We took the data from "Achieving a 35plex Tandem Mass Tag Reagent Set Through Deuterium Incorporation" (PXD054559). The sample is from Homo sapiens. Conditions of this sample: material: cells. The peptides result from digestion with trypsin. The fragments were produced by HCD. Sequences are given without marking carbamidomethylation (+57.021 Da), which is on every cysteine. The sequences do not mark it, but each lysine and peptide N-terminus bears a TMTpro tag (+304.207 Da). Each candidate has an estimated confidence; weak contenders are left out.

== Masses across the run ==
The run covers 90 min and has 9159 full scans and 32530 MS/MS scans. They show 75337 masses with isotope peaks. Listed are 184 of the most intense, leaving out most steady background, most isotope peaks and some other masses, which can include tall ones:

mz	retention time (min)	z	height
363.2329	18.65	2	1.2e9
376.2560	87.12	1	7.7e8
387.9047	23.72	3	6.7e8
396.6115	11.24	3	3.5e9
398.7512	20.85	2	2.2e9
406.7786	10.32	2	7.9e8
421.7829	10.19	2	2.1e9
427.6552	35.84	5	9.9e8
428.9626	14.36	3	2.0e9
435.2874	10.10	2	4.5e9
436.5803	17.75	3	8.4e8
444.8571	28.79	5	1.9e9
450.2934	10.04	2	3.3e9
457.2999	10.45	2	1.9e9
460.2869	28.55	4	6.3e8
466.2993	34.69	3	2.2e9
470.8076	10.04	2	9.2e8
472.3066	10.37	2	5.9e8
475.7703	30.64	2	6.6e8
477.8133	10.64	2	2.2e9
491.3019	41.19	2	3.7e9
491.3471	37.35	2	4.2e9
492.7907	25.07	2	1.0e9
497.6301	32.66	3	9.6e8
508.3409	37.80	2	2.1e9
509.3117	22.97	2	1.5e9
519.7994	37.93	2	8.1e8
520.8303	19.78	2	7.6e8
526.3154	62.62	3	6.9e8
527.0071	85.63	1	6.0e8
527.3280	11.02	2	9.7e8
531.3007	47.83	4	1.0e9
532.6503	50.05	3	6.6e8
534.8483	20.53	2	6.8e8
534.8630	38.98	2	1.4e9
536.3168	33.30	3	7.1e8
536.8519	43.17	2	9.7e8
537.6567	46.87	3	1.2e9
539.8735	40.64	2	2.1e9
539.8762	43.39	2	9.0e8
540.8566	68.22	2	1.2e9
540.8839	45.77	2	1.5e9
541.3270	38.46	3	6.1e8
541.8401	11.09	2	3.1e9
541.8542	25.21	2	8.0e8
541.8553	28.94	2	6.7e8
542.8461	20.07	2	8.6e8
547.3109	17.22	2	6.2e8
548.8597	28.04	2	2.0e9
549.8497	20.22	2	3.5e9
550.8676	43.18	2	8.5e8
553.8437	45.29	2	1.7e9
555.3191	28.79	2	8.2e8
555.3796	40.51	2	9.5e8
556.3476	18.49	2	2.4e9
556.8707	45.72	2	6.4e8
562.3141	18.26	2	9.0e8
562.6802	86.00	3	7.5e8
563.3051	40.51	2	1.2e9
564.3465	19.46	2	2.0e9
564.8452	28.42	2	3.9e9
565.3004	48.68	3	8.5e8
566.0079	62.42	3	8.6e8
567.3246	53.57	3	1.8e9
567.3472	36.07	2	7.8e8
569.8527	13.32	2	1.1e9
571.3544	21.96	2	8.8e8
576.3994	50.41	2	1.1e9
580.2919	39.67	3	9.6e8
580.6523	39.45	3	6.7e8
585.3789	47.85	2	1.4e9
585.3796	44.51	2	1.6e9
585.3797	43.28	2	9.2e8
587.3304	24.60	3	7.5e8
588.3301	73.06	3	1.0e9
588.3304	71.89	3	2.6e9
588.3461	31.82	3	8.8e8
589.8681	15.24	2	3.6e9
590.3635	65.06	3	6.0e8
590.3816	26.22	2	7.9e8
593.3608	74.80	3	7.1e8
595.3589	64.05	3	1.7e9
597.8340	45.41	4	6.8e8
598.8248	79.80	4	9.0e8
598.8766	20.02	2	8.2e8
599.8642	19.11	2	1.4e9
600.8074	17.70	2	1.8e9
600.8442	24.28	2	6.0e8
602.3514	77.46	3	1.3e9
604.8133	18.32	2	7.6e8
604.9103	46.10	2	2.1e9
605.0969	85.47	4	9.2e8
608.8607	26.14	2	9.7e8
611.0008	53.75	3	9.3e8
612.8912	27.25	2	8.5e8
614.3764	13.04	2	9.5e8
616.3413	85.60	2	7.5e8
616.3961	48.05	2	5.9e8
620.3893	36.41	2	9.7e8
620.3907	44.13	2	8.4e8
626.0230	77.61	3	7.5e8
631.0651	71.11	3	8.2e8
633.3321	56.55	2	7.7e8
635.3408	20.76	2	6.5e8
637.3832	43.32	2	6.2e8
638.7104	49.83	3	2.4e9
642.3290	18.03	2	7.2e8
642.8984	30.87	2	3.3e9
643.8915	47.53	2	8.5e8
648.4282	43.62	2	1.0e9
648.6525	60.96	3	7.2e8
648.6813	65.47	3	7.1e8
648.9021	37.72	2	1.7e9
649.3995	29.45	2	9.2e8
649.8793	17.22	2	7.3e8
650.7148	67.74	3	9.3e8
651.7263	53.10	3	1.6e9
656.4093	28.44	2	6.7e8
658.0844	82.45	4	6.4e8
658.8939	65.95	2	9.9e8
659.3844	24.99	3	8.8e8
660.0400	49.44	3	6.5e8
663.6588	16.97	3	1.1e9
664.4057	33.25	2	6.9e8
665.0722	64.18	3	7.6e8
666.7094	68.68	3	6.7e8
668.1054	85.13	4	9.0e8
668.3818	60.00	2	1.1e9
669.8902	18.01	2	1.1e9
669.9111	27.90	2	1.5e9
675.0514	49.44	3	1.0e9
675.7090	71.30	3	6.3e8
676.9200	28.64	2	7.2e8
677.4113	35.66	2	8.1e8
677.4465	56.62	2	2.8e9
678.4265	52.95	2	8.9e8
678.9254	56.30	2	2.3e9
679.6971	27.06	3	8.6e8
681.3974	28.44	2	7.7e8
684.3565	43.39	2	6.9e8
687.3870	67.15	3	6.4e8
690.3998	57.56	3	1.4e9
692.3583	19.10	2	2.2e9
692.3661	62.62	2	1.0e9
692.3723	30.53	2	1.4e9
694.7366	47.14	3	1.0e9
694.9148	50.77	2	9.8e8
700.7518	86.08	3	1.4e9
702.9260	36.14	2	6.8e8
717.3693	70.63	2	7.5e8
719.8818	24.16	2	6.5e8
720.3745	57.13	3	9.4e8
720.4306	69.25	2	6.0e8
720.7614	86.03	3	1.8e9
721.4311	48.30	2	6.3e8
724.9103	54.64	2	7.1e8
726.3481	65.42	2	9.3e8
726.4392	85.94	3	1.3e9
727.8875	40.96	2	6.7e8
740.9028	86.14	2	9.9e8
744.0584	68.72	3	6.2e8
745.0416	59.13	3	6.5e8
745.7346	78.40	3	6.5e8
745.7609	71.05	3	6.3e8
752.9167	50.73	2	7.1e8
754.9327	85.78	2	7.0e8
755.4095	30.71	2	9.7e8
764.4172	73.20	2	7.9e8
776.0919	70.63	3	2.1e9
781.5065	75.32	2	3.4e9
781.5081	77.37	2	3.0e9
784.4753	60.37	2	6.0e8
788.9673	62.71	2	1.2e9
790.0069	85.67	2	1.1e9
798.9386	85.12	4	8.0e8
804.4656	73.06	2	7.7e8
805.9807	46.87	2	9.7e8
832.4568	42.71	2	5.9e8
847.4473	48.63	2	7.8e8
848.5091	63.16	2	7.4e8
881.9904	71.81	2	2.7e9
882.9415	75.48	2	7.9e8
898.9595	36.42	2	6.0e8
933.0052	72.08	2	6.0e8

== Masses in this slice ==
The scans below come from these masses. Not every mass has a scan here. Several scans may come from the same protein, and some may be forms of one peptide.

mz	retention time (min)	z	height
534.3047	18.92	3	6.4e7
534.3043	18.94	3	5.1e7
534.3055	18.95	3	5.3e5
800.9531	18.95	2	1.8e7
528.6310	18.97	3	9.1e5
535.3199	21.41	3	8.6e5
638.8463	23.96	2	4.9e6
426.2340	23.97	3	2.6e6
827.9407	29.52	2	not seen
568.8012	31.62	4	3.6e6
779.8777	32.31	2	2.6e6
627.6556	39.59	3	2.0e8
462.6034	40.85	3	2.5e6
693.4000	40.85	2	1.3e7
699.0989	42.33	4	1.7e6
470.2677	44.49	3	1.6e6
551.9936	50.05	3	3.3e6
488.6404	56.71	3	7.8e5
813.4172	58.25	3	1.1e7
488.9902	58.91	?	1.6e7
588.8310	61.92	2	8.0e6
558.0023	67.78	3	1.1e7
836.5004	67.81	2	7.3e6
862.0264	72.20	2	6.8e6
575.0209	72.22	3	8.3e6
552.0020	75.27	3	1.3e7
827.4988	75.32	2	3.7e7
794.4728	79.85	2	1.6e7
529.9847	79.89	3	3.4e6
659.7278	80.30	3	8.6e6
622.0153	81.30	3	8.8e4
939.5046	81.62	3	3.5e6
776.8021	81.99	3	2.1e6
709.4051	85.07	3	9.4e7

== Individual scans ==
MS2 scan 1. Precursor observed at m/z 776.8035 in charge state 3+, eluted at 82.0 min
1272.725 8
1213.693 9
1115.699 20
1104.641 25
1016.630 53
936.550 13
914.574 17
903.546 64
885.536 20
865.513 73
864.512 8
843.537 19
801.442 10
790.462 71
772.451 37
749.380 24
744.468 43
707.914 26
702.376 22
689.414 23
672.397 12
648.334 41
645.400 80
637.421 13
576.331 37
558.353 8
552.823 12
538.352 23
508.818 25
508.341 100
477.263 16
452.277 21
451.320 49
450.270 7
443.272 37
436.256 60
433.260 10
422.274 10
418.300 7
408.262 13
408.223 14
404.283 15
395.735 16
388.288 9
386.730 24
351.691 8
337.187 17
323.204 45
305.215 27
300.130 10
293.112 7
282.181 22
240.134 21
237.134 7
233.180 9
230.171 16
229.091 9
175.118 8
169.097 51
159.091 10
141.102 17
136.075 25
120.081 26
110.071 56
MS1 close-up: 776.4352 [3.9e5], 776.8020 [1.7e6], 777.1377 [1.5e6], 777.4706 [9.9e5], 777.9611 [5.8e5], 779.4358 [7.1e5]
Hits:
1) VGDITILVNNAAVVHGK 99%
From: Short-chain dehydrogenase/reductase 3 (DHRS3, O75911)
Marked peaks: 451.320 = y1; 508.341 = y2; 645.400 = y3; 323.204 = y3^2; 744.468 = y4; 843.537 = y5; 422.274 = y5^2; 914.574 = y6; 1213.693 = y9; 404.283 = b1; 576.331 = b3; 689.414 = b4; 790.462 = b5; 903.546 = b6; 1016.630 = b7; 1115.699 = b8; 772.451 = b5-H2O; 885.536 = b6-H2O; 229.091 = internal-NN; 237.134 = internal-VH; 300.130 = internal-NNA; 110.071 = immonium H; 305.215 = whole tag

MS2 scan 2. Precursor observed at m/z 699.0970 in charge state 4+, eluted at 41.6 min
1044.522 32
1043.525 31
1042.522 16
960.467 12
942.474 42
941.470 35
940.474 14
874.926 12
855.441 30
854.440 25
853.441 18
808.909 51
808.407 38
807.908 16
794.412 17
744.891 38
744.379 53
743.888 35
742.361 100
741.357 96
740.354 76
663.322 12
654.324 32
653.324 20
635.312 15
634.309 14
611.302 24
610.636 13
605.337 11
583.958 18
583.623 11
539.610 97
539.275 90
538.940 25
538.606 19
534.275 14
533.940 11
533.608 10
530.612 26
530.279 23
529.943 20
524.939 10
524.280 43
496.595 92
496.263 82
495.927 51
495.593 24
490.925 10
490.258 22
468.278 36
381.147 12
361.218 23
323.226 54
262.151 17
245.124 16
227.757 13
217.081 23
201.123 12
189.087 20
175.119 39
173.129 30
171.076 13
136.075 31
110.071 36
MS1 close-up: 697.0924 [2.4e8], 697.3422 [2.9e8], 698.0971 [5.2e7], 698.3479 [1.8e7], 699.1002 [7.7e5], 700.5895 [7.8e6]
Hits: not identified

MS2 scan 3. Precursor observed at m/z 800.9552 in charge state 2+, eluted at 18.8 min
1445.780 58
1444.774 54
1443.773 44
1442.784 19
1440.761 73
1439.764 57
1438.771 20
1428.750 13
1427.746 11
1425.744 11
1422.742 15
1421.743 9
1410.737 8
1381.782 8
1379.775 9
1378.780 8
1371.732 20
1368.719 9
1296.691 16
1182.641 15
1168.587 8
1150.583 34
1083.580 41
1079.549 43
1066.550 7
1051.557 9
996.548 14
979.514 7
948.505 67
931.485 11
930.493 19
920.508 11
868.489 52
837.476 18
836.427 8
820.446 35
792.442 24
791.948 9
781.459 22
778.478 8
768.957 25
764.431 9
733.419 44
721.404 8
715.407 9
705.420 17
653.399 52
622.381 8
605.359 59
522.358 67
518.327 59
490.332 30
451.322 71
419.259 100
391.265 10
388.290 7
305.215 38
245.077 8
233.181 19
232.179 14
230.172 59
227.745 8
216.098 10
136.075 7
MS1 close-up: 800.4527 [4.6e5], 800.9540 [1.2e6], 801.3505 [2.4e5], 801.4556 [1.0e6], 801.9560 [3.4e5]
Hits:
1) NVSQSQMAK 99%
From: Signal recognition particle subunit SRP54 (SRP54, P61011)
Marked peaks: 451.322 = y1; 522.358 = y2; 653.399 = y3; 781.459 = y4; 868.489 = y5; 996.548 = y6; 1083.580 = y7; 1182.641 = y8; 419.259 = b1; 518.327 = b2; 605.359 = b3; 733.419 = b4; 820.446 = b5; 948.505 = b6; 1079.549 = b7; 1150.583 = b8; 764.431 = y4-NH3; 979.514 = y6-NH3; 1066.550 = y7-NH3; 715.407 = b4-H2O; 930.493 = b6-H2O; 931.485 = b6-NH3; 391.265 = a1; 490.332 = a2; 705.420 = a4; 920.508 = a6; 1051.557 = a7; 791.948 = prec-H2O^2; 792.442 = prec-NH3^2; 216.098 = internal-SQ; 305.215 = whole tag

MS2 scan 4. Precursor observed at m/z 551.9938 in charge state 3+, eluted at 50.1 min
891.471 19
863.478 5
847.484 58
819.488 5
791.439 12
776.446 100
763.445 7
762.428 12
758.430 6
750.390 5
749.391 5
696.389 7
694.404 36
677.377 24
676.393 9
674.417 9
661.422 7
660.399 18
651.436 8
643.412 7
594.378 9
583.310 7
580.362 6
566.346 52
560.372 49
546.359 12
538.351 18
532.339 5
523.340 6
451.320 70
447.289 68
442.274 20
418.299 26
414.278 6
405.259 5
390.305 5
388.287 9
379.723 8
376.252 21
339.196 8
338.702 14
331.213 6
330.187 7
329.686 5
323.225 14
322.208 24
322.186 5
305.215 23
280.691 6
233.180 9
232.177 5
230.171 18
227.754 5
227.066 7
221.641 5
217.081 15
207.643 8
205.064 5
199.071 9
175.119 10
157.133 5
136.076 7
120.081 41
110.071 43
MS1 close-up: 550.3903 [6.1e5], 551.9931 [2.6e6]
Hits:
1) AALTDAIQDK 99%
From: Stalled ribosome sensor GCN1 (GCN1, Q92616)
Marked peaks: 451.320 = y1; 566.346 = y2; 694.404 = y3; 376.252 = b1; 447.289 = b2; 560.372 = b3; 661.422 = b4; 776.446 = b5; 847.484 = b6; 676.393 = y3-H2O; 677.377 = y3-NH3; 338.702 = y3-H2O^2; 339.196 = y3-NH3^2; 643.412 = b4-H2O; 758.430 = b5-H2O; 819.488 = a6; 199.071 = internal-TD-H2O; 217.081 = internal-TD; 305.215 = whole tag

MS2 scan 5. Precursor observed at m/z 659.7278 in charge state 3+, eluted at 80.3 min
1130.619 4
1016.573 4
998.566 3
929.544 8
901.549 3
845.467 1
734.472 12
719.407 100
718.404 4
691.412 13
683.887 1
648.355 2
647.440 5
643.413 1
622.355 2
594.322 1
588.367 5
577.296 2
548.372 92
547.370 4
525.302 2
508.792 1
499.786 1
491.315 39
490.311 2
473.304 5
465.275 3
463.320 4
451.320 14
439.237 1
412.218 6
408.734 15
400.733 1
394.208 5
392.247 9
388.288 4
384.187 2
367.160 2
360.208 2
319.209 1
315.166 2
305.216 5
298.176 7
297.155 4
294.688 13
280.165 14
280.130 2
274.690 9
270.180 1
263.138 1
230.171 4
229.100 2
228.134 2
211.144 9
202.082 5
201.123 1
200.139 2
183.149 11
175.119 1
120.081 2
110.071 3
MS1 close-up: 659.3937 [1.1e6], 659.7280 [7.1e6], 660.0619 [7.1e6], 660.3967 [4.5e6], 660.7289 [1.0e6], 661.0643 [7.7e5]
Hits:
1) SVPMPLSNISVPK 99%
From: Glucocorticoid-induced transcript 1 protein (GLCCI1, Q86VQ1)
Marked peaks: 451.320 = y1; 548.372 = y2; 274.690 = y2^2; 647.440 = y3; 734.472 = y4; 392.247 = b1; 491.315 = b2; 588.367 = b3; 719.407 = b4; 929.544 = b6; 1016.573 = b7; 1130.619 = b8; 473.304 = b2-H2O; 998.566 = b7-H2O; 463.320 = a2; 691.412 = a4; 901.549 = a6; 183.149 = internal-PL-CO; 200.139 = internal-NI-CO; 201.123 = internal-LS; 202.082 = internal-SN; 211.144 = internal-PL; 228.134 = internal-NI; 229.100 = internal-PM; 280.165 = internal-PLS-H2O; 297.155 = internal-LSN-H2O; 298.176 = internal-PLS; 315.166 = internal-LSN; 412.218 = internal-PLSN; 439.237 = internal-PMPL; 525.302 = internal-PLSNI; 305.216 = whole tag

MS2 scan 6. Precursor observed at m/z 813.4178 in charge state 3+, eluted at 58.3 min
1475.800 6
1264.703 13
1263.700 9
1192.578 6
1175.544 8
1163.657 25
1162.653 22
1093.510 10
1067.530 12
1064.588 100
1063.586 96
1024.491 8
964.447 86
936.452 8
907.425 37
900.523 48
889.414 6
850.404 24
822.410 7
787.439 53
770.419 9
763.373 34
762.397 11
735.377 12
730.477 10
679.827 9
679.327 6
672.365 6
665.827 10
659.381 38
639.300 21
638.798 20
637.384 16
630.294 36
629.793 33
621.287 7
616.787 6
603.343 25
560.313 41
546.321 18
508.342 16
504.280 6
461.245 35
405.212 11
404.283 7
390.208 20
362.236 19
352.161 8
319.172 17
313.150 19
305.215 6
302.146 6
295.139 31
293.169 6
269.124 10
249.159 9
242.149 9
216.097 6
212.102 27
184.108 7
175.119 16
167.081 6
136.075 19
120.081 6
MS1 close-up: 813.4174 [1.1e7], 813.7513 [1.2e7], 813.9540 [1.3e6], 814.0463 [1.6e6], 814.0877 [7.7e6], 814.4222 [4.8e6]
Hits:
1) GPSGCSGGPNTVYLQVVAAGSR 99%
From: Zinc phosphodiesterase ELAC protein 2 (ELAC2, Q9BQ52)
Marked peaks: 175.119 = y1; 319.172 = y3; 390.208 = y4; 461.245 = y5; 560.313 = y6; 659.381 = y7; 787.439 = y8; 900.523 = y9; 1063.586 = y10; 1162.653 = y11; 1263.700 = y12; 362.236 = b1; 546.321 = b3; 603.343 = b4; 763.373 = b5; 850.404 = b6; 907.425 = b7; 964.447 = b8; 1175.544 = b10; 302.146 = y3-NH3; 770.419 = y8-NH3; 889.414 = b7-H2O; 735.377 = a5; 822.410 = a6; 936.452 = a8; 184.108 = internal-PN-CO; 212.102 = internal-PN; 216.097 = internal-NT; 242.149 = internal-LQ; 269.124 = internal-GPN; 295.139 = internal-PNT-H2O; 313.150 = internal-PNT; 405.212 = internal-YLQ; 504.280 = internal-VYLQ; 136.075 = immonium Y; 305.215 = whole tag; 1064.588 = y10 isotope; 1163.657 = y11 isotope; 1264.703 = y12 isotope

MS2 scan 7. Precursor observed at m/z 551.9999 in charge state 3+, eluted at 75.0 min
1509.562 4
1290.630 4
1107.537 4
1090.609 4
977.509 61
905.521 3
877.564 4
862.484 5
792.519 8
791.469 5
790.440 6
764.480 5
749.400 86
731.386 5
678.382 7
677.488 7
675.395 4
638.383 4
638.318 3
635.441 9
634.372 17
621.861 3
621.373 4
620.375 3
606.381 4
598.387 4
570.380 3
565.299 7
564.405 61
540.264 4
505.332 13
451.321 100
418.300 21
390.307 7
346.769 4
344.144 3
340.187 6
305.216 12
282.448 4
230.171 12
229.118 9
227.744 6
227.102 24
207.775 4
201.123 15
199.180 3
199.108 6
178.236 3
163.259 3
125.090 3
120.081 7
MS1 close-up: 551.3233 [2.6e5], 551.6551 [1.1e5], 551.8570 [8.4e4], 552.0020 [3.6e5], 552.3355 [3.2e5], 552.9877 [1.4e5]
Hits:
1) LSEDIDLLK 99%
From: Centromere/kinetochore protein zw10 homolog (ZW10, O43264)
Marked peaks: 451.321 = y1; 564.405 = y2; 677.488 = y3; 792.519 = y4; 418.300 = b1; 505.332 = b2; 634.372 = b3; 749.400 = b4; 862.484 = b5; 977.509 = b6; 1090.609 = b7; 731.386 = b4-H2O; 390.307 = a1; 606.381 = a3; 201.123 = internal-DI-CO; 229.118 = internal-DI; 344.144 = internal-DID; 305.216 = whole tag

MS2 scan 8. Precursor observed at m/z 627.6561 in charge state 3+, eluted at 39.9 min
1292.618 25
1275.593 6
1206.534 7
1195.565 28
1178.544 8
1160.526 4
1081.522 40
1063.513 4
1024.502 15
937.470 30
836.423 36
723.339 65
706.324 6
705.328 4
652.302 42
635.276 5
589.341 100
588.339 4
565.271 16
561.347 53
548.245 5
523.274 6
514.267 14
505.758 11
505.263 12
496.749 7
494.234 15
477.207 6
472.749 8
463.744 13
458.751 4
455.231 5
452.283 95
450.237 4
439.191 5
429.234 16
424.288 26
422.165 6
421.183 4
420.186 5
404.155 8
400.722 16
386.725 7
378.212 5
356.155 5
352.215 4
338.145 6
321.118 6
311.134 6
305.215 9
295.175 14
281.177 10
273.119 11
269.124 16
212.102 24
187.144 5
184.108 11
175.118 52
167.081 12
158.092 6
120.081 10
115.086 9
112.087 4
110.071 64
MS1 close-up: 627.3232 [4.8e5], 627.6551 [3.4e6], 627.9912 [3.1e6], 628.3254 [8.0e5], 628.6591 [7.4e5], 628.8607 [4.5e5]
Hits:
1) FHPNGSTLASAGFDR 99%
From: U5 small nuclear ribonucleoprotein 40 kDa protein (SNRNP40, Q96DI7)
Marked peaks: 175.118 = y1; 494.234 = y4; 565.271 = y5; 652.302 = y6; 723.339 = y7; 836.423 = y8; 937.470 = y9; 1024.502 = y10; 1081.522 = y11; 1195.565 = y12; 1292.618 = y13; 452.283 = b1; 589.341 = b2; 295.175 = b2^2; 400.722 = b4^2; 429.234 = b5^2; 472.749 = b6^2; 523.274 = b7^2; 158.092 = y1-NH3; 273.119 = y2-NH3; 420.186 = y3-NH3; 477.207 = y4-NH3; 548.245 = y5-NH3; 635.276 = y6-NH3; 705.328 = y7-H2O; 1063.513 = y11-H2O; 1178.544 = y12-NH3; 1275.593 = y13-NH3; 463.744 = b6-H2O^2; 514.267 = b7-H2O^2; 424.288 = a1; 561.347 = a2; 184.108 = internal-PN-CO; 212.102 = internal-PN; 269.124 = internal-PNG; 356.155 = internal-PNGS; 110.071 = immonium H; 112.087 = immonium R-NH3; 120.081 = immonium F; 305.215 = whole tag

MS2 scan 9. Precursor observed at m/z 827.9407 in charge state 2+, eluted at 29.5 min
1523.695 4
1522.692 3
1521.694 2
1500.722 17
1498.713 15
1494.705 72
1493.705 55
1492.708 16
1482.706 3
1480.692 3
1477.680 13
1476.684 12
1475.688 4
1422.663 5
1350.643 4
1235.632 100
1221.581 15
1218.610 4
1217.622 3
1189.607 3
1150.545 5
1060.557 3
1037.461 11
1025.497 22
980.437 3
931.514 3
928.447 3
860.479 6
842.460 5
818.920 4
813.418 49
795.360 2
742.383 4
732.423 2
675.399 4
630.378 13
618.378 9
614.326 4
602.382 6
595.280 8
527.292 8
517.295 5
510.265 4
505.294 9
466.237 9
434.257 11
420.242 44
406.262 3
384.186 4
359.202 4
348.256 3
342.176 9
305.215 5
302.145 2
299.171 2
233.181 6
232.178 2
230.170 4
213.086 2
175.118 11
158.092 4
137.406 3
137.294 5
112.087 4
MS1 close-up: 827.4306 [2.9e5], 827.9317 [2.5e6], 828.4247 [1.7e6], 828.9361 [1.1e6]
Hits:
1) DPLPDAGASPAPSR 99%
From: Protein phosphatase 1D (PPM1D, O15297)
Marked peaks: 175.118 = y1; 359.202 = y3; 527.292 = y5; 614.326 = y6; 742.383 = y8; 813.418 = y9; 928.447 = y10; 1025.497 = y11; 1235.632 = y13; 420.242 = b1; 517.295 = b2; 630.378 = b3; 842.460 = b5; 158.092 = y1-NH3; 342.176 = y3-NH3; 510.265 = y5-NH3; 1217.622 = y13-H2O; 1218.610 = y13-NH3; 602.382 = a3; 213.086 = internal-PD; 112.087 = immonium R-NH3; 305.215 = whole tag
Probable second peptide in the scan: EALGGQAEEFSGR [z=2] - 466.237 = y4; 505.294 = b2; 595.280 = y5; 618.378 = b3; 675.399 = b4; 732.423 = b5; 795.360 = y7; 860.479 = b6; 931.514 = b7; 980.437 = y9; 1037.461 = y10; 1060.557 = b8; 1150.545 = y11; 1189.607 = b9; 1221.581 = y12

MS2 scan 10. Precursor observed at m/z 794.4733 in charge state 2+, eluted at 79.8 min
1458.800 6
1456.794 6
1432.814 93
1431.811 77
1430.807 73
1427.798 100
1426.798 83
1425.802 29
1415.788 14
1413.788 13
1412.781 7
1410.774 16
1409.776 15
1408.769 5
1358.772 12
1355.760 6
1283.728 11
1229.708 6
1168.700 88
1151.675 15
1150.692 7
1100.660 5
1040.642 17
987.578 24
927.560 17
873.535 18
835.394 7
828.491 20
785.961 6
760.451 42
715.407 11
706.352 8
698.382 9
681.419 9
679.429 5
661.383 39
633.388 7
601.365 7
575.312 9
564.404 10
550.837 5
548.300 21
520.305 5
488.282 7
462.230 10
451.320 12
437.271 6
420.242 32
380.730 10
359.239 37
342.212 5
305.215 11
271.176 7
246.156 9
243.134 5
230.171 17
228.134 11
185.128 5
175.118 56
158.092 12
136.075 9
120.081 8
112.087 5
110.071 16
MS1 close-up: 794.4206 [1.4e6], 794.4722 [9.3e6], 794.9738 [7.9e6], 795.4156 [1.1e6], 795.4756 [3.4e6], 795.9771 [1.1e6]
Hits:
1) DQLVLNIEALR 99%
From: Liprin-alpha-1 (PPFIA1, Q13136)
Marked peaks: 175.118 = y1; 359.239 = y3; 488.282 = y4; 601.365 = y5; 715.407 = y6; 828.491 = y7; 927.560 = y8; 1040.642 = y9; 1168.700 = y10; 420.242 = b1; 548.300 = b2; 661.383 = b3; 760.451 = b4; 873.535 = b5; 987.578 = b6; 1100.660 = b7; 1229.708 = b8; 158.092 = y1-NH3; 271.176 = y2-NH3; 342.212 = y3-NH3; 698.382 = y6-NH3; 1150.692 = y10-H2O; 1151.675 = y10-NH3; 520.305 = a2; 633.388 = a3; 785.961 = prec-NH3^2; 185.128 = internal-AL; 228.134 = internal-LN; 243.134 = internal-IE; 112.087 = immonium R-NH3; 305.215 = whole tag

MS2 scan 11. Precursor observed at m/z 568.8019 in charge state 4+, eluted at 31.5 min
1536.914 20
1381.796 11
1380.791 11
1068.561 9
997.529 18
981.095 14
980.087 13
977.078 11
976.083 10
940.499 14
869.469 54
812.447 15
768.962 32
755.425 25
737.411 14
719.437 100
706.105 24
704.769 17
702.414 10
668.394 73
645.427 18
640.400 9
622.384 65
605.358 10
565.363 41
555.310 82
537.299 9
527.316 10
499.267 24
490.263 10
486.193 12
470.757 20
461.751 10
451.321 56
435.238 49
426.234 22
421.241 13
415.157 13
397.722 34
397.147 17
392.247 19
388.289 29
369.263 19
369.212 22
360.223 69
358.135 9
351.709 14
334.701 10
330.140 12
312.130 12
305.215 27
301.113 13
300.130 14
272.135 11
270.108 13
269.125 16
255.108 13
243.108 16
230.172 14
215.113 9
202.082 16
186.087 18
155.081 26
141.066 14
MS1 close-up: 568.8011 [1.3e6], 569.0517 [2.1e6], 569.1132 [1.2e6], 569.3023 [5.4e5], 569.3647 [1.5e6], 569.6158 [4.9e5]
Hits:
1) SYLSGGAGAAGGGGADPGNK 99%
From: Transcriptional repressor protein YY1 (YY1, P25490)
Marked peaks: 451.321 = y1; 565.363 = y2; 622.384 = y3; 719.437 = y4; 360.223 = y4^2; 392.247 = b1; 555.310 = b2; 668.394 = b3; 755.425 = b4; 812.447 = b5; 869.469 = b6; 940.499 = b7; 997.529 = b8; 1068.561 = b9; 605.358 = y3-NH3; 702.414 = y4-NH3; 351.709 = y4-NH3^2; 537.299 = b2-H2O; 737.411 = b4-H2O; 527.316 = a2; 640.400 = a3; 155.081 = internal-PG; 186.087 = internal-GGA; 202.082 = internal-SGG; 243.108 = internal-GGAG; 269.125 = internal-PGN; 270.108 = internal-DPG; 301.113 = internal-GGAD; 305.215 = whole tag

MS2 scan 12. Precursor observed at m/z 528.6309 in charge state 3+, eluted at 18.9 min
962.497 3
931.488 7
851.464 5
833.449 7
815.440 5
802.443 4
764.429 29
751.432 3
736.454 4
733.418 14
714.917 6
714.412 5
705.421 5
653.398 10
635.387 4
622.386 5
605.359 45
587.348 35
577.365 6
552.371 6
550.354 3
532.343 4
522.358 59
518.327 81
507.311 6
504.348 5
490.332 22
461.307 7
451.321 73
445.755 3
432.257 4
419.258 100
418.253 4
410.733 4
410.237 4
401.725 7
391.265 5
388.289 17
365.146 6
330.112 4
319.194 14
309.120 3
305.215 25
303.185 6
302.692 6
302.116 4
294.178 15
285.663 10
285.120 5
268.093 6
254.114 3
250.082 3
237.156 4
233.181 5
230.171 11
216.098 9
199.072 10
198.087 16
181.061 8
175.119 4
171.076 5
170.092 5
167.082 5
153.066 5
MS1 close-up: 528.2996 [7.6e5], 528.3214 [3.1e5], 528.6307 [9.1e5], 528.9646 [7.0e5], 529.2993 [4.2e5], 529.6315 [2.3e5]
Against scan 3, this peptide measures about 17.02 Da lighter. The peaks in common include that scan's b1, b2, b3, b4, y1, y2 and y3. Moved by the same mass: scan 3's b6 to 931.488, y4 to 764.429, y5 to 851.464.
Hits:
1) NVSQSQ[-17.0265]MAK 75%
From: Signal recognition particle subunit SRP54 (SRP54, P61011), if the peptide is right
Marked peaks: 451.321 = y1; 522.358 = y2; 653.398 = y3; 764.429 = y4; 851.464 = y5; 419.258 = b1; 518.327 = b2; 605.359 = b3; 733.418 = b4; 931.488 = b6; 504.348 = y2-H2O; 635.387 = y3-H2O; 833.449 = y5-H2O; 962.497 = y6-NH3; 587.348 = b3-H2O; 802.443 = b5-H2O; 391.265 = a1; 490.332 = a2; 577.365 = a3; 705.421 = a4; 171.076 = internal-SQ[-17.0265]-CO; 181.061 = internal-SQ[-17.0265]-H2O; 198.087 = internal-SQ-H2O; 199.072 = internal-SQ[-17.0265]; 216.098 = internal-SQ; 330.112 = internal-SQ[-17.0265]M; 305.215 = whole tag

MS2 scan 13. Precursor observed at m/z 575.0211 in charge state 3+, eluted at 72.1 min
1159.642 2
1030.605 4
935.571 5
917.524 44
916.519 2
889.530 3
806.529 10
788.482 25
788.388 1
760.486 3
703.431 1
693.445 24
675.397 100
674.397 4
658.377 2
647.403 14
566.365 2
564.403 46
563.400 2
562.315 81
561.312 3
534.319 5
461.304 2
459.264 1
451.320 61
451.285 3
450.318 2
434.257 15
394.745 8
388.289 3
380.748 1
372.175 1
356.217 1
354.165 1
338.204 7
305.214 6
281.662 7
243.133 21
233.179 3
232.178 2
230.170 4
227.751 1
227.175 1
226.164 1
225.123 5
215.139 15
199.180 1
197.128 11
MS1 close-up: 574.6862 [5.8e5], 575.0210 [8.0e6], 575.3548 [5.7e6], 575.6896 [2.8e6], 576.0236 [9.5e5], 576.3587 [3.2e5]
Hits:
1) EQIIELELK 99%
From: Stalled ribosome sensor GCN1 (GCN1, Q92616)
Marked peaks: 451.320 = y1; 226.164 = y1^2; 564.403 = y2; 693.445 = y3; 806.529 = y4; 935.571 = y5; 434.257 = b1; 562.315 = b2; 675.397 = b3; 788.482 = b4; 917.524 = b5; 1030.605 = b6; 1159.642 = b7; 658.377 = b3-NH3; 534.319 = a2; 647.403 = a3; 760.486 = a4; 889.530 = a5; 199.180 = internal-II-CO; 215.139 = internal-IE-CO; 225.123 = internal-IE-H2O; 227.175 = internal-II; 243.133 = internal-IE; 338.204 = internal-IIE-H2O; 354.165 = internal-ELE-H2O; 356.217 = internal-IIE; 372.175 = internal-ELE; 305.214 = whole tag

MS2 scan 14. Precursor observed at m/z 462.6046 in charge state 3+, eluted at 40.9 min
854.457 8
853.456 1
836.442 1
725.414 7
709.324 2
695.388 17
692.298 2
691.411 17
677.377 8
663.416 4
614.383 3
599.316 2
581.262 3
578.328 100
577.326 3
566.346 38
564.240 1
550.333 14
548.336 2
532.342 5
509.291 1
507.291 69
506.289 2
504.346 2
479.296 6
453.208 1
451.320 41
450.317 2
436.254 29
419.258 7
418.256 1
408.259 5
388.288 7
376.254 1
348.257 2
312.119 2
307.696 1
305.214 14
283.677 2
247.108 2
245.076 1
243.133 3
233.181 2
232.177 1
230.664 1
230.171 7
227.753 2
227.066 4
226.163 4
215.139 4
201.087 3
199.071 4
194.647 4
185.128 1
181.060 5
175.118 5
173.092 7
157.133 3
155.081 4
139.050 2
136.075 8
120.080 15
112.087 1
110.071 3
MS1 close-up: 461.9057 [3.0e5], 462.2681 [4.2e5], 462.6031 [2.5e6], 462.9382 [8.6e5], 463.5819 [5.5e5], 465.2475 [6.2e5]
Hits:
1) MAALEDK 95%
From: Liprin-alpha-1 (PPFIA1, Q13136)
Marked peaks: 451.320 = y1; 226.163 = y1^2; 566.346 = y2; 283.677 = y2^2; 695.388 = y3; 436.254 = b1; 507.291 = b2; 578.328 = b3; 691.411 = b4; 548.336 = y2-H2O; 677.377 = y3-H2O; 408.259 = a1; 479.296 = a2; 550.333 = a3; 663.416 = a4; 157.133 = internal-AL-CO; 185.128 = internal-AL; 215.139 = internal-LE-CO; 227.066 = internal-ED-H2O; 243.133 = internal-LE; 245.076 = internal-ED; 305.214 = whole tag

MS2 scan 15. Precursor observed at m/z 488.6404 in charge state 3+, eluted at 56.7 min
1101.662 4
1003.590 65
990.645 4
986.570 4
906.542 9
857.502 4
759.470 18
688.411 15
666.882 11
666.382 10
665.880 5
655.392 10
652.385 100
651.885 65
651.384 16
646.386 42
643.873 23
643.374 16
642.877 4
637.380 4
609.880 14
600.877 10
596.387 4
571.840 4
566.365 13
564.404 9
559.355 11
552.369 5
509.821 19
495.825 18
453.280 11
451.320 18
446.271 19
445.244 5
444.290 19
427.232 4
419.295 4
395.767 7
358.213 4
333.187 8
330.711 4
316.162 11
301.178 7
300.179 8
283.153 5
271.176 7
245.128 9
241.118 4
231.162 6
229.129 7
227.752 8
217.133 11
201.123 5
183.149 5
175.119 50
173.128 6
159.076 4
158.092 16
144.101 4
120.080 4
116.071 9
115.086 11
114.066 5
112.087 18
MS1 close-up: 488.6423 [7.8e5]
Hits:
1) RPFLSIISAR 99%
From: Cell migration-inducing and hyaluronan-binding protein (CEMIP, Q8WUJ3)
Marked peaks: 175.119 = y1; 333.187 = y3; 446.271 = y4; 559.355 = y5; 646.386 = y6; 759.470 = y7; 906.542 = y8; 1003.590 = y9; 231.162 = b1^2; 453.280 = b5^2; 509.821 = b6^2; 566.365 = b7^2; 609.880 = b8^2; 158.092 = y1-NH3; 229.129 = y2-NH3; 316.162 = y3-NH3; 986.570 = y9-NH3; 271.176 = b2-NH3^2; 688.411 = b3-NH3; 600.877 = b8-H2O^2; 159.076 = internal-SA; 173.128 = internal-LS-CO; 201.123 = internal-LS; 217.133 = internal-PF-CO; 245.128 = internal-PF; 358.213 = internal-PFL; 445.244 = internal-PFLS; 112.087 = immonium R-NH3; 120.080 = immonium F

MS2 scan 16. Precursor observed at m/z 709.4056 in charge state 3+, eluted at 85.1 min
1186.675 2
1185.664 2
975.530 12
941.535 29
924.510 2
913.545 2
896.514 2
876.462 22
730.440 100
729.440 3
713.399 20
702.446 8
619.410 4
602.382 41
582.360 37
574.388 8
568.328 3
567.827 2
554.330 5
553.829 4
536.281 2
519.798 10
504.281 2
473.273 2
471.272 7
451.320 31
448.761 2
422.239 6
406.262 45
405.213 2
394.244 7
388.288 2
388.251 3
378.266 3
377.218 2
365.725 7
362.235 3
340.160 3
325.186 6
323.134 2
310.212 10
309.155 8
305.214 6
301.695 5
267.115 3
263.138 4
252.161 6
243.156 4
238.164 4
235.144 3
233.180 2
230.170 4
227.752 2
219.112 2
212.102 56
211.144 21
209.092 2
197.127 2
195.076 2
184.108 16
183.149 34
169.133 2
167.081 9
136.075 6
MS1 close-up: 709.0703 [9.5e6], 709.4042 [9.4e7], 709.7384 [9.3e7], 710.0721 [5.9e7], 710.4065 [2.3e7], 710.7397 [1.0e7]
Hits:
1) TPVQPNPIVYMMK 99%
From: NADH dehydrogenase [ubiquinone] 1 beta subcomplex subunit 10 (NDUFB10, O96000)
Marked peaks: 451.320 = y1; 582.360 = y2; 713.399 = y3; 876.462 = y4; 975.530 = y5; 1185.664 = y7; 406.262 = b1; 602.382 = b3; 730.440 = b4; 941.535 = b6; 924.510 = b6-NH3; 378.266 = a1; 574.388 = a3; 702.446 = a4; 913.545 = a6; 169.133 = internal-PV-CO; 183.149 = internal-PI-CO; 184.108 = internal-PN-CO; 197.127 = internal-PV; 211.144 = internal-PI; 212.102 = internal-PN; 235.144 = internal-VY-CO; 263.138 = internal-VY; 309.155 = internal-PNP; 310.212 = internal-PIV; 325.186 = internal-PVQ; 340.160 = internal-QPN; 422.239 = internal-PVQP; 473.273 = internal-PIVY; 536.281 = internal-PVQPN; 136.075 = immonium Y; 305.214 = whole tag; 1186.675 = y7 isotope

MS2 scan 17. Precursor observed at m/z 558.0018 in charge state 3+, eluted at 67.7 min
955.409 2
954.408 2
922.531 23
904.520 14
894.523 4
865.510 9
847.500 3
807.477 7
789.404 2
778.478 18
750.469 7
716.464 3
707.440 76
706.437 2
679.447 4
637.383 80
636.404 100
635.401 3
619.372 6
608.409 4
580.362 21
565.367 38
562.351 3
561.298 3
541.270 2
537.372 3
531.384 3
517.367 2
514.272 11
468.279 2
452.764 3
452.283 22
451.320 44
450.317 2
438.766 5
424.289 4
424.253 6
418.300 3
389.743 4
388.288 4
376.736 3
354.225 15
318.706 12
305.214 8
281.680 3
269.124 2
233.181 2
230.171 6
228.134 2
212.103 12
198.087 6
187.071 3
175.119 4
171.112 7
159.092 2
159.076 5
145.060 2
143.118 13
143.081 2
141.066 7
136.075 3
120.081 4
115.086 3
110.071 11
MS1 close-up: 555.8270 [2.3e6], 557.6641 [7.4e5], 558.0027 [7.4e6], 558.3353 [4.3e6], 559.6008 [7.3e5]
Hits:
1) FLAAASGLGEK 99%
From: tRNA (32-2'-O)-methyltransferase regulator THADA (THADA, Q6YHU6)
Marked peaks: 451.320 = y1; 580.362 = y2; 637.383 = y3; 750.469 = y4; 894.523 = y6; 452.283 = b1; 565.367 = b2; 636.404 = b3; 707.440 = b4; 778.478 = b5; 865.510 = b6; 922.531 = b7; 562.351 = y2-H2O; 281.680 = y2-H2O^2; 619.372 = y3-H2O; 847.500 = b6-H2O; 904.520 = b7-H2O; 424.289 = a1; 537.372 = a2; 608.409 = a3; 679.447 = a4; 115.086 = internal-AA-CO; 141.066 = internal-AS-H2O; 143.081 = internal-AA; 143.118 = internal-GL-CO; 145.060 = internal-SG; 159.076 = internal-AS; 171.112 = internal-GL; 187.071 = internal-GE; 228.134 = internal-GLG; 120.081 = immonium F; 305.214 = whole tag

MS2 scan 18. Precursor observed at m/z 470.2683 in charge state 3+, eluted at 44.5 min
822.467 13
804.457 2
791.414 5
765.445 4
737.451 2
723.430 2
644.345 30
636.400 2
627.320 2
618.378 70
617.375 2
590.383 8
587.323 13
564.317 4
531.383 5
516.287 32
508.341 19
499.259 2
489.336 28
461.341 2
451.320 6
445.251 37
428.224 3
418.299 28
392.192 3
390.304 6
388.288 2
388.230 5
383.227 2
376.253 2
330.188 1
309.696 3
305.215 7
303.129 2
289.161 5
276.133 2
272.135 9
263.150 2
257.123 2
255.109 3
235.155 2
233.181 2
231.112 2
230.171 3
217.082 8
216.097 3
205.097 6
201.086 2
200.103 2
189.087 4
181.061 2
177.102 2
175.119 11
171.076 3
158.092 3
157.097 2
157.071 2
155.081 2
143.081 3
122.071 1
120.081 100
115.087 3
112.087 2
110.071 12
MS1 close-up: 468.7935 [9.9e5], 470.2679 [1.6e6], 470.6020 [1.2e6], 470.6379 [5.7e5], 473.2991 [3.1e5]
Hits:
1) LAEFGAAGVNR 99%
From: Radical S-adenosyl methionine domain-containing protein 1, mitochondrial (RSAD1, Q9HA92)
Marked peaks: 175.119 = y1; 289.161 = y2; 388.230 = y3; 445.251 = y4; 516.287 = y5; 587.323 = y6; 644.345 = y7; 791.414 = y8; 418.299 = b1; 489.336 = b2; 618.378 = b3; 765.445 = b4; 822.467 = b5; 158.092 = y1-NH3; 272.135 = y2-NH3; 428.224 = y4-NH3; 499.259 = y5-NH3; 627.320 = y7-NH3; 804.457 = b5-H2O; 390.304 = a1; 461.341 = a2; 590.383 = a3; 737.451 = a4; 115.087 = internal-AA-CO; 143.081 = internal-AA; 157.097 = internal-GV; 177.102 = internal-FG-CO; 200.103 = internal-GAA; 201.086 = internal-AE; 205.097 = internal-FG; 257.123 = internal-GAAG; 276.133 = internal-FGA; 112.087 = immonium R-NH3; 120.081 = immonium F; 305.215 = whole tag

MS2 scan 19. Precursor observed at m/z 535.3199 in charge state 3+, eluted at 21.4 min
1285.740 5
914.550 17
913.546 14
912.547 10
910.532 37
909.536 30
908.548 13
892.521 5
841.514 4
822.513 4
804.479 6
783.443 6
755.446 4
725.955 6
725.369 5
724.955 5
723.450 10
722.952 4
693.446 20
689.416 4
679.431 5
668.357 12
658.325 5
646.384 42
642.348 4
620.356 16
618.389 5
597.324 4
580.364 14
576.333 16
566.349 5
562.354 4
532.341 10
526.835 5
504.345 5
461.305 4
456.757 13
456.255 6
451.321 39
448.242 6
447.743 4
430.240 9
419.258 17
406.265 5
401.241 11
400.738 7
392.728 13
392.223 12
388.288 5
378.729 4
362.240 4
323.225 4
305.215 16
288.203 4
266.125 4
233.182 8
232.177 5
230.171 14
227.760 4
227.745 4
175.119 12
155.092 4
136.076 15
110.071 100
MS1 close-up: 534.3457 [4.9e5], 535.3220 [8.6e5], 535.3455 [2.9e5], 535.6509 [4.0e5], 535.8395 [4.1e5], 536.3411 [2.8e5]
Hits:
1) NINHQLEK 99%
From: Centromere protein U (CENPU, Q71F23)
Marked peaks: 451.321 = y1; 580.364 = y2; 693.446 = y3; 419.258 = b1; 532.341 = b2; 646.384 = b3; 783.443 = b4; 392.223 = b4^2; 456.255 = b5^2; 562.354 = y2-H2O; 804.479 = y4-NH3; 447.743 = b5-NH3^2; 504.345 = a2; 618.389 = a3; 755.446 = a4; 266.125 = internal-HQ; 110.071 = immonium H; 305.215 = whole tag
Probable second peptide in the scan: GVDLQENNPASR [z=3] - 175.119 = y1; 430.240 = y4; 461.305 = b2; 576.333 = b3; 658.325 = y6; 689.416 = b4

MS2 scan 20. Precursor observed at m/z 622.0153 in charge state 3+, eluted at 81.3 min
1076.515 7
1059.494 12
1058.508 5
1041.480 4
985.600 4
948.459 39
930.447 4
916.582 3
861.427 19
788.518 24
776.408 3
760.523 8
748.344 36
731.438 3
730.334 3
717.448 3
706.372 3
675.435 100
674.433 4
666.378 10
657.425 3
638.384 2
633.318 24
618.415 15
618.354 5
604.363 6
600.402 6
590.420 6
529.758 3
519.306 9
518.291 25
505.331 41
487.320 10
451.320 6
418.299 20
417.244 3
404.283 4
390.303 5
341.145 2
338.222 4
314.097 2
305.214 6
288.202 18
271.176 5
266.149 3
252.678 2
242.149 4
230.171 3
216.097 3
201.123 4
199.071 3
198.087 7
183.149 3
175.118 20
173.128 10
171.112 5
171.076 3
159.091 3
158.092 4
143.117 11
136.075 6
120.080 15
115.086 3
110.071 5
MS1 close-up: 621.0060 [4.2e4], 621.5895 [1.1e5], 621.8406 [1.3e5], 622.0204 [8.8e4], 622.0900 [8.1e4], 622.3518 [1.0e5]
Hits:
1) LSIGLQSLDDTELR 99%
From: Radical S-adenosyl methionine domain-containing protein 1, mitochondrial (RSAD1, Q9HA92)
Marked peaks: 175.118 = y1; 288.202 = y2; 417.244 = y3; 518.291 = y4; 633.318 = y5; 748.344 = y6; 861.427 = y7; 948.459 = y8; 1076.515 = y9; 418.299 = b1; 505.331 = b2; 618.415 = b3; 675.435 = b4; 788.518 = b5; 916.582 = b6; 158.092 = y1-NH3; 271.176 = y2-NH3; 730.334 = y6-H2O; 930.447 = y8-H2O; 1058.508 = y9-H2O; 1059.494 = y9-NH3; 529.758 = y9-H2O^2; 487.320 = b2-H2O; 600.402 = b3-H2O; 657.425 = b4-H2O; 985.600 = b7-H2O; 390.303 = a1; 590.420 = a3; 760.523 = a5; 143.117 = internal-IG-CO; 171.112 = internal-IG; 173.128 = internal-SI-CO; 198.087 = internal-QS-H2O; 201.123 = internal-SI; 216.097 = internal-QS; 242.149 = internal-LQ; 305.214 = whole tag

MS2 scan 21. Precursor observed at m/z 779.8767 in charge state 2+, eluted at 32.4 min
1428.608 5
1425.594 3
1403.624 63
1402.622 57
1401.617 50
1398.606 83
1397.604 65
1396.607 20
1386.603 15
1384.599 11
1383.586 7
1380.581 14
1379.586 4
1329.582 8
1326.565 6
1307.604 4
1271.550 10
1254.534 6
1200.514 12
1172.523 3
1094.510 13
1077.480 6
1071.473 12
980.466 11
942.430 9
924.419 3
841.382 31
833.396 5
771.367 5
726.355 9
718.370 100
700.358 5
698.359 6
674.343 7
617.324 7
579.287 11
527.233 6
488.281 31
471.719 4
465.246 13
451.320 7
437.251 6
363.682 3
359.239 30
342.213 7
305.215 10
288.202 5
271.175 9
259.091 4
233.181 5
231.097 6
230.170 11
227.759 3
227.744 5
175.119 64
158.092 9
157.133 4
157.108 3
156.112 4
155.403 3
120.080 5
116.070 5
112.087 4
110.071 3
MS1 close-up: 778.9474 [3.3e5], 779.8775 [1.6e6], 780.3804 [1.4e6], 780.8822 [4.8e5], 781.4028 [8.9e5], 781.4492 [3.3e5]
Hits:
1) CNFDTEEALR 99%
From: Mesoderm induction early response protein 1 (MIER1, Q8N108)
Marked peaks: 175.119 = y1; 288.202 = y2; 359.239 = y3; 488.281 = y4; 617.324 = y5; 718.370 = y6; 833.396 = y7; 980.466 = y8; 1094.510 = y9; 465.246 = b1; 579.287 = b2; 726.355 = b3; 841.382 = b4; 942.430 = b5; 1071.473 = b6; 1200.514 = b7; 1271.550 = b8; 157.108 = y1-H2O; 158.092 = y1-NH3; 271.175 = y2-NH3; 342.213 = y3-NH3; 700.358 = y6-H2O; 1077.480 = y9-NH3; 924.419 = b5-H2O; 1254.534 = b8-NH3; 437.251 = a1; 698.359 = a3; 1172.523 = a7; 771.367 = prec-NH3^2; 231.097 = internal-TE; 259.091 = internal-EE; 112.087 = immonium R-NH3; 120.080 = immonium F; 305.215 = whole tag

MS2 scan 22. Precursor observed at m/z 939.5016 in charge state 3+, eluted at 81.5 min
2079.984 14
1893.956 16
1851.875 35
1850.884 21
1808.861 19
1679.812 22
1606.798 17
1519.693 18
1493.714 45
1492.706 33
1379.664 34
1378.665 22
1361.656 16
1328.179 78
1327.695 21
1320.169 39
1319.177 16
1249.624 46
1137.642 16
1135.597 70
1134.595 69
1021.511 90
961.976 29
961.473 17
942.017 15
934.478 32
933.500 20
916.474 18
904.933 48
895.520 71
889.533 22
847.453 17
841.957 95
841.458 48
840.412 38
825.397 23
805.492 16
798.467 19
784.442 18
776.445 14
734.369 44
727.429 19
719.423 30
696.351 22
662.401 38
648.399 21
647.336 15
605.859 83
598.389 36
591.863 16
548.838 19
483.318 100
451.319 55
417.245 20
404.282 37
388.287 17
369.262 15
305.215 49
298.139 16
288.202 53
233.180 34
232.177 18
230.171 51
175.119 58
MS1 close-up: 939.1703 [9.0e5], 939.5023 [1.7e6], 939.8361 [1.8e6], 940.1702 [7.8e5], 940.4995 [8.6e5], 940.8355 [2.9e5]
Hits:
1) VYFSDRLYSEDELPAEFK 90%
From: Cilia- and flagella-associated protein 20 (CFAP20, Q9Y6A4)
Marked peaks: 451.319 = y1; 598.389 = y2; 727.429 = y3; 798.467 = y4; 895.520 = y5; 1137.642 = y7; 404.282 = b1; 916.474 = b5; 1679.812 = b11; 840.412 = b11^2; 1808.861 = b12; 904.933 = b12^2; 961.473 = b13^2; 305.215 = whole tag; 961.976 = b13^2 isotope
Probable second peptide in the scan: KLDMNLNEDISSLSTEELR [z=3] - 175.119 = y1; 288.202 = y2; 417.245 = y3; 647.336 = y5; 734.369 = y6; 847.453 = y7; 934.478 = y8; 1021.511 = y9; 1134.595 = y10; 1249.624 = y11; 1378.665 = y12; 1492.706 = y13; 1850.884 = y16

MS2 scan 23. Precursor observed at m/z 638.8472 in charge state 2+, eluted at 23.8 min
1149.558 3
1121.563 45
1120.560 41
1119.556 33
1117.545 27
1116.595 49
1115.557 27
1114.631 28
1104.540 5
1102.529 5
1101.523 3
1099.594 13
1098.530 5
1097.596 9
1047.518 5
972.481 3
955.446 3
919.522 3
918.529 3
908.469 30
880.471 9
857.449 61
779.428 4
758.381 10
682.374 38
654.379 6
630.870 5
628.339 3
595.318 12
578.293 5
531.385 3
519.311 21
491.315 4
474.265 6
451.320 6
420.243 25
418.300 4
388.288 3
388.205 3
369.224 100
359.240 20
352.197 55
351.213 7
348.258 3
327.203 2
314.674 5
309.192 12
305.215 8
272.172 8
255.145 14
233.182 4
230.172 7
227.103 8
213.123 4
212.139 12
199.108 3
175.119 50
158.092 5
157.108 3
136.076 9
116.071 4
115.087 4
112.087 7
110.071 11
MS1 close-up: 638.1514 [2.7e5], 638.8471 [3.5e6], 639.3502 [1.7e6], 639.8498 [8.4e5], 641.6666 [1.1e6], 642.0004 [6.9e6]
Hits:
1) DVYPEPPR 99%
From: NADH dehydrogenase [ubiquinone] 1 beta subcomplex subunit 10 (NDUFB10, O96000)
Marked peaks: 175.119 = y1; 272.172 = y2; 369.224 = y3; 595.318 = y5; 758.381 = y6; 857.449 = y7; 420.243 = b1; 519.311 = b2; 682.374 = b3; 779.428 = b4; 908.469 = b5; 157.108 = y1-H2O; 158.092 = y1-NH3; 255.145 = y2-NH3; 351.213 = y3-H2O; 352.197 = y3-NH3; 578.293 = y5-NH3; 491.315 = a2; 654.379 = a3; 880.471 = a5; 199.108 = internal-PE-CO; 227.103 = internal-PE; 112.087 = immonium R-NH3; 136.076 = immonium Y; 305.215 = whole tag

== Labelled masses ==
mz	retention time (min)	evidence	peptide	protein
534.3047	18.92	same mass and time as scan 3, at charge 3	NVSQSQMAK	SRP54
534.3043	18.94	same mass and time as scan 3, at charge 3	NVSQSQMAK	SRP54
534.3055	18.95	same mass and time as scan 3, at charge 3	NVSQSQMAK	SRP54
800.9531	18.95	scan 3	NVSQSQMAK	SRP54
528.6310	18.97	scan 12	NVSQSQ[-17.0265]MAK (uncertain)	SRP54, if the peptide is right
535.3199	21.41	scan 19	NINHQLEK	CENPU
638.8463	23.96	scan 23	DVYPEPPR	NDUFB10
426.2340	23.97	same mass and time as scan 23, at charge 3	DVYPEPPR	NDUFB10
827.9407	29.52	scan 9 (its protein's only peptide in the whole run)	DPLPDAGASPAPSR	PPM1D (rests on one peptide)
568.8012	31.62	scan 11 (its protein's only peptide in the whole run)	SYLSGGAGAAGGGGADPGNK	YY1 (rests on one peptide)
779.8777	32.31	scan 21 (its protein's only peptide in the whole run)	CNFDTEEALR	MIER1 (rests on one peptide)
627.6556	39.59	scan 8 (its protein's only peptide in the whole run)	FHPNGSTLASAGFDR	SNRNP40 (rests on one peptide)
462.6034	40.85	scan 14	MAALEDK	PPFIA1
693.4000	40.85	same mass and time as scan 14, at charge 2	MAALEDK	PPFIA1
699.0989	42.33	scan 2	unlabelled	-
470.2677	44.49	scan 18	LAEFGAAGVNR	RSAD1
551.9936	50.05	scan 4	AALTDAIQDK	GCN1
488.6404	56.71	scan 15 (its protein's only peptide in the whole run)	RPFLSIISAR	CEMIP (rests on one peptide)
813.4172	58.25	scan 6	GPSGCSGGPNTVYLQVVAAGSR	ELAC2
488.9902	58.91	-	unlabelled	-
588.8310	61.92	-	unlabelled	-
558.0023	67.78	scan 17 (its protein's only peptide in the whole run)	FLAAASGLGEK	THADA (rests on one peptide)
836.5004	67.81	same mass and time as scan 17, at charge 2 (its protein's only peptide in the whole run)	FLAAASGLGEK	THADA (rests on one peptide)
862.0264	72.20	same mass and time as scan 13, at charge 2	EQIIELELK	GCN1
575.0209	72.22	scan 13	EQIIELELK	GCN1
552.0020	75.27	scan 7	LSEDIDLLK	ZW10
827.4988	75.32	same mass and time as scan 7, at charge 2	LSEDIDLLK	ZW10
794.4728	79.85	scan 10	DQLVLNIEALR	PPFIA1
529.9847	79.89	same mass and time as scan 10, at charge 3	DQLVLNIEALR	PPFIA1
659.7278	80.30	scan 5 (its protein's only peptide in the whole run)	SVPMPLSNISVPK	GLCCI1 (rests on one peptide)
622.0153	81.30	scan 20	LSIGLQSLDDTELR	RSAD1
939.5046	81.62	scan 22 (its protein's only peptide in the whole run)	VYFSDRLYSEDELPAEFK	CFAP20 (rests on one peptide)
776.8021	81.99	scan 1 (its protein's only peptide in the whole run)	VGDITILVNNAAVVHGK	DHRS3 (rests on one peptide)
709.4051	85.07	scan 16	TPVQPNPIVYMMK	NDUFB10

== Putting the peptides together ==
- Scans 4 and 13: 2 peptides of Stalled ribosome sensor GCN1 (GCN1, Q92616). These scans cover residues 803-811 and 1420-1429 of its 2671 residues.
- Scans 10 and 14: 2 peptides of Liprin-alpha-1 (PPFIA1, Q13136). These scans cover residues 470-476 and 498-508 of its 1202 residues.
- Scans 16 and 23: 2 peptides of NADH dehydrogenase [ubiquinone] 1 beta subcomplex subunit 10 (NDUFB10, O96000). These scans cover residues 8-15 and 17-29 of its 172 residues.
- Scans 18 and 20: 2 peptides of Radical S-adenosyl methionine domain-containing protein 1, mitochondrial (RSAD1, Q9HA92). These scans cover residues 142-166 of its 442 residues.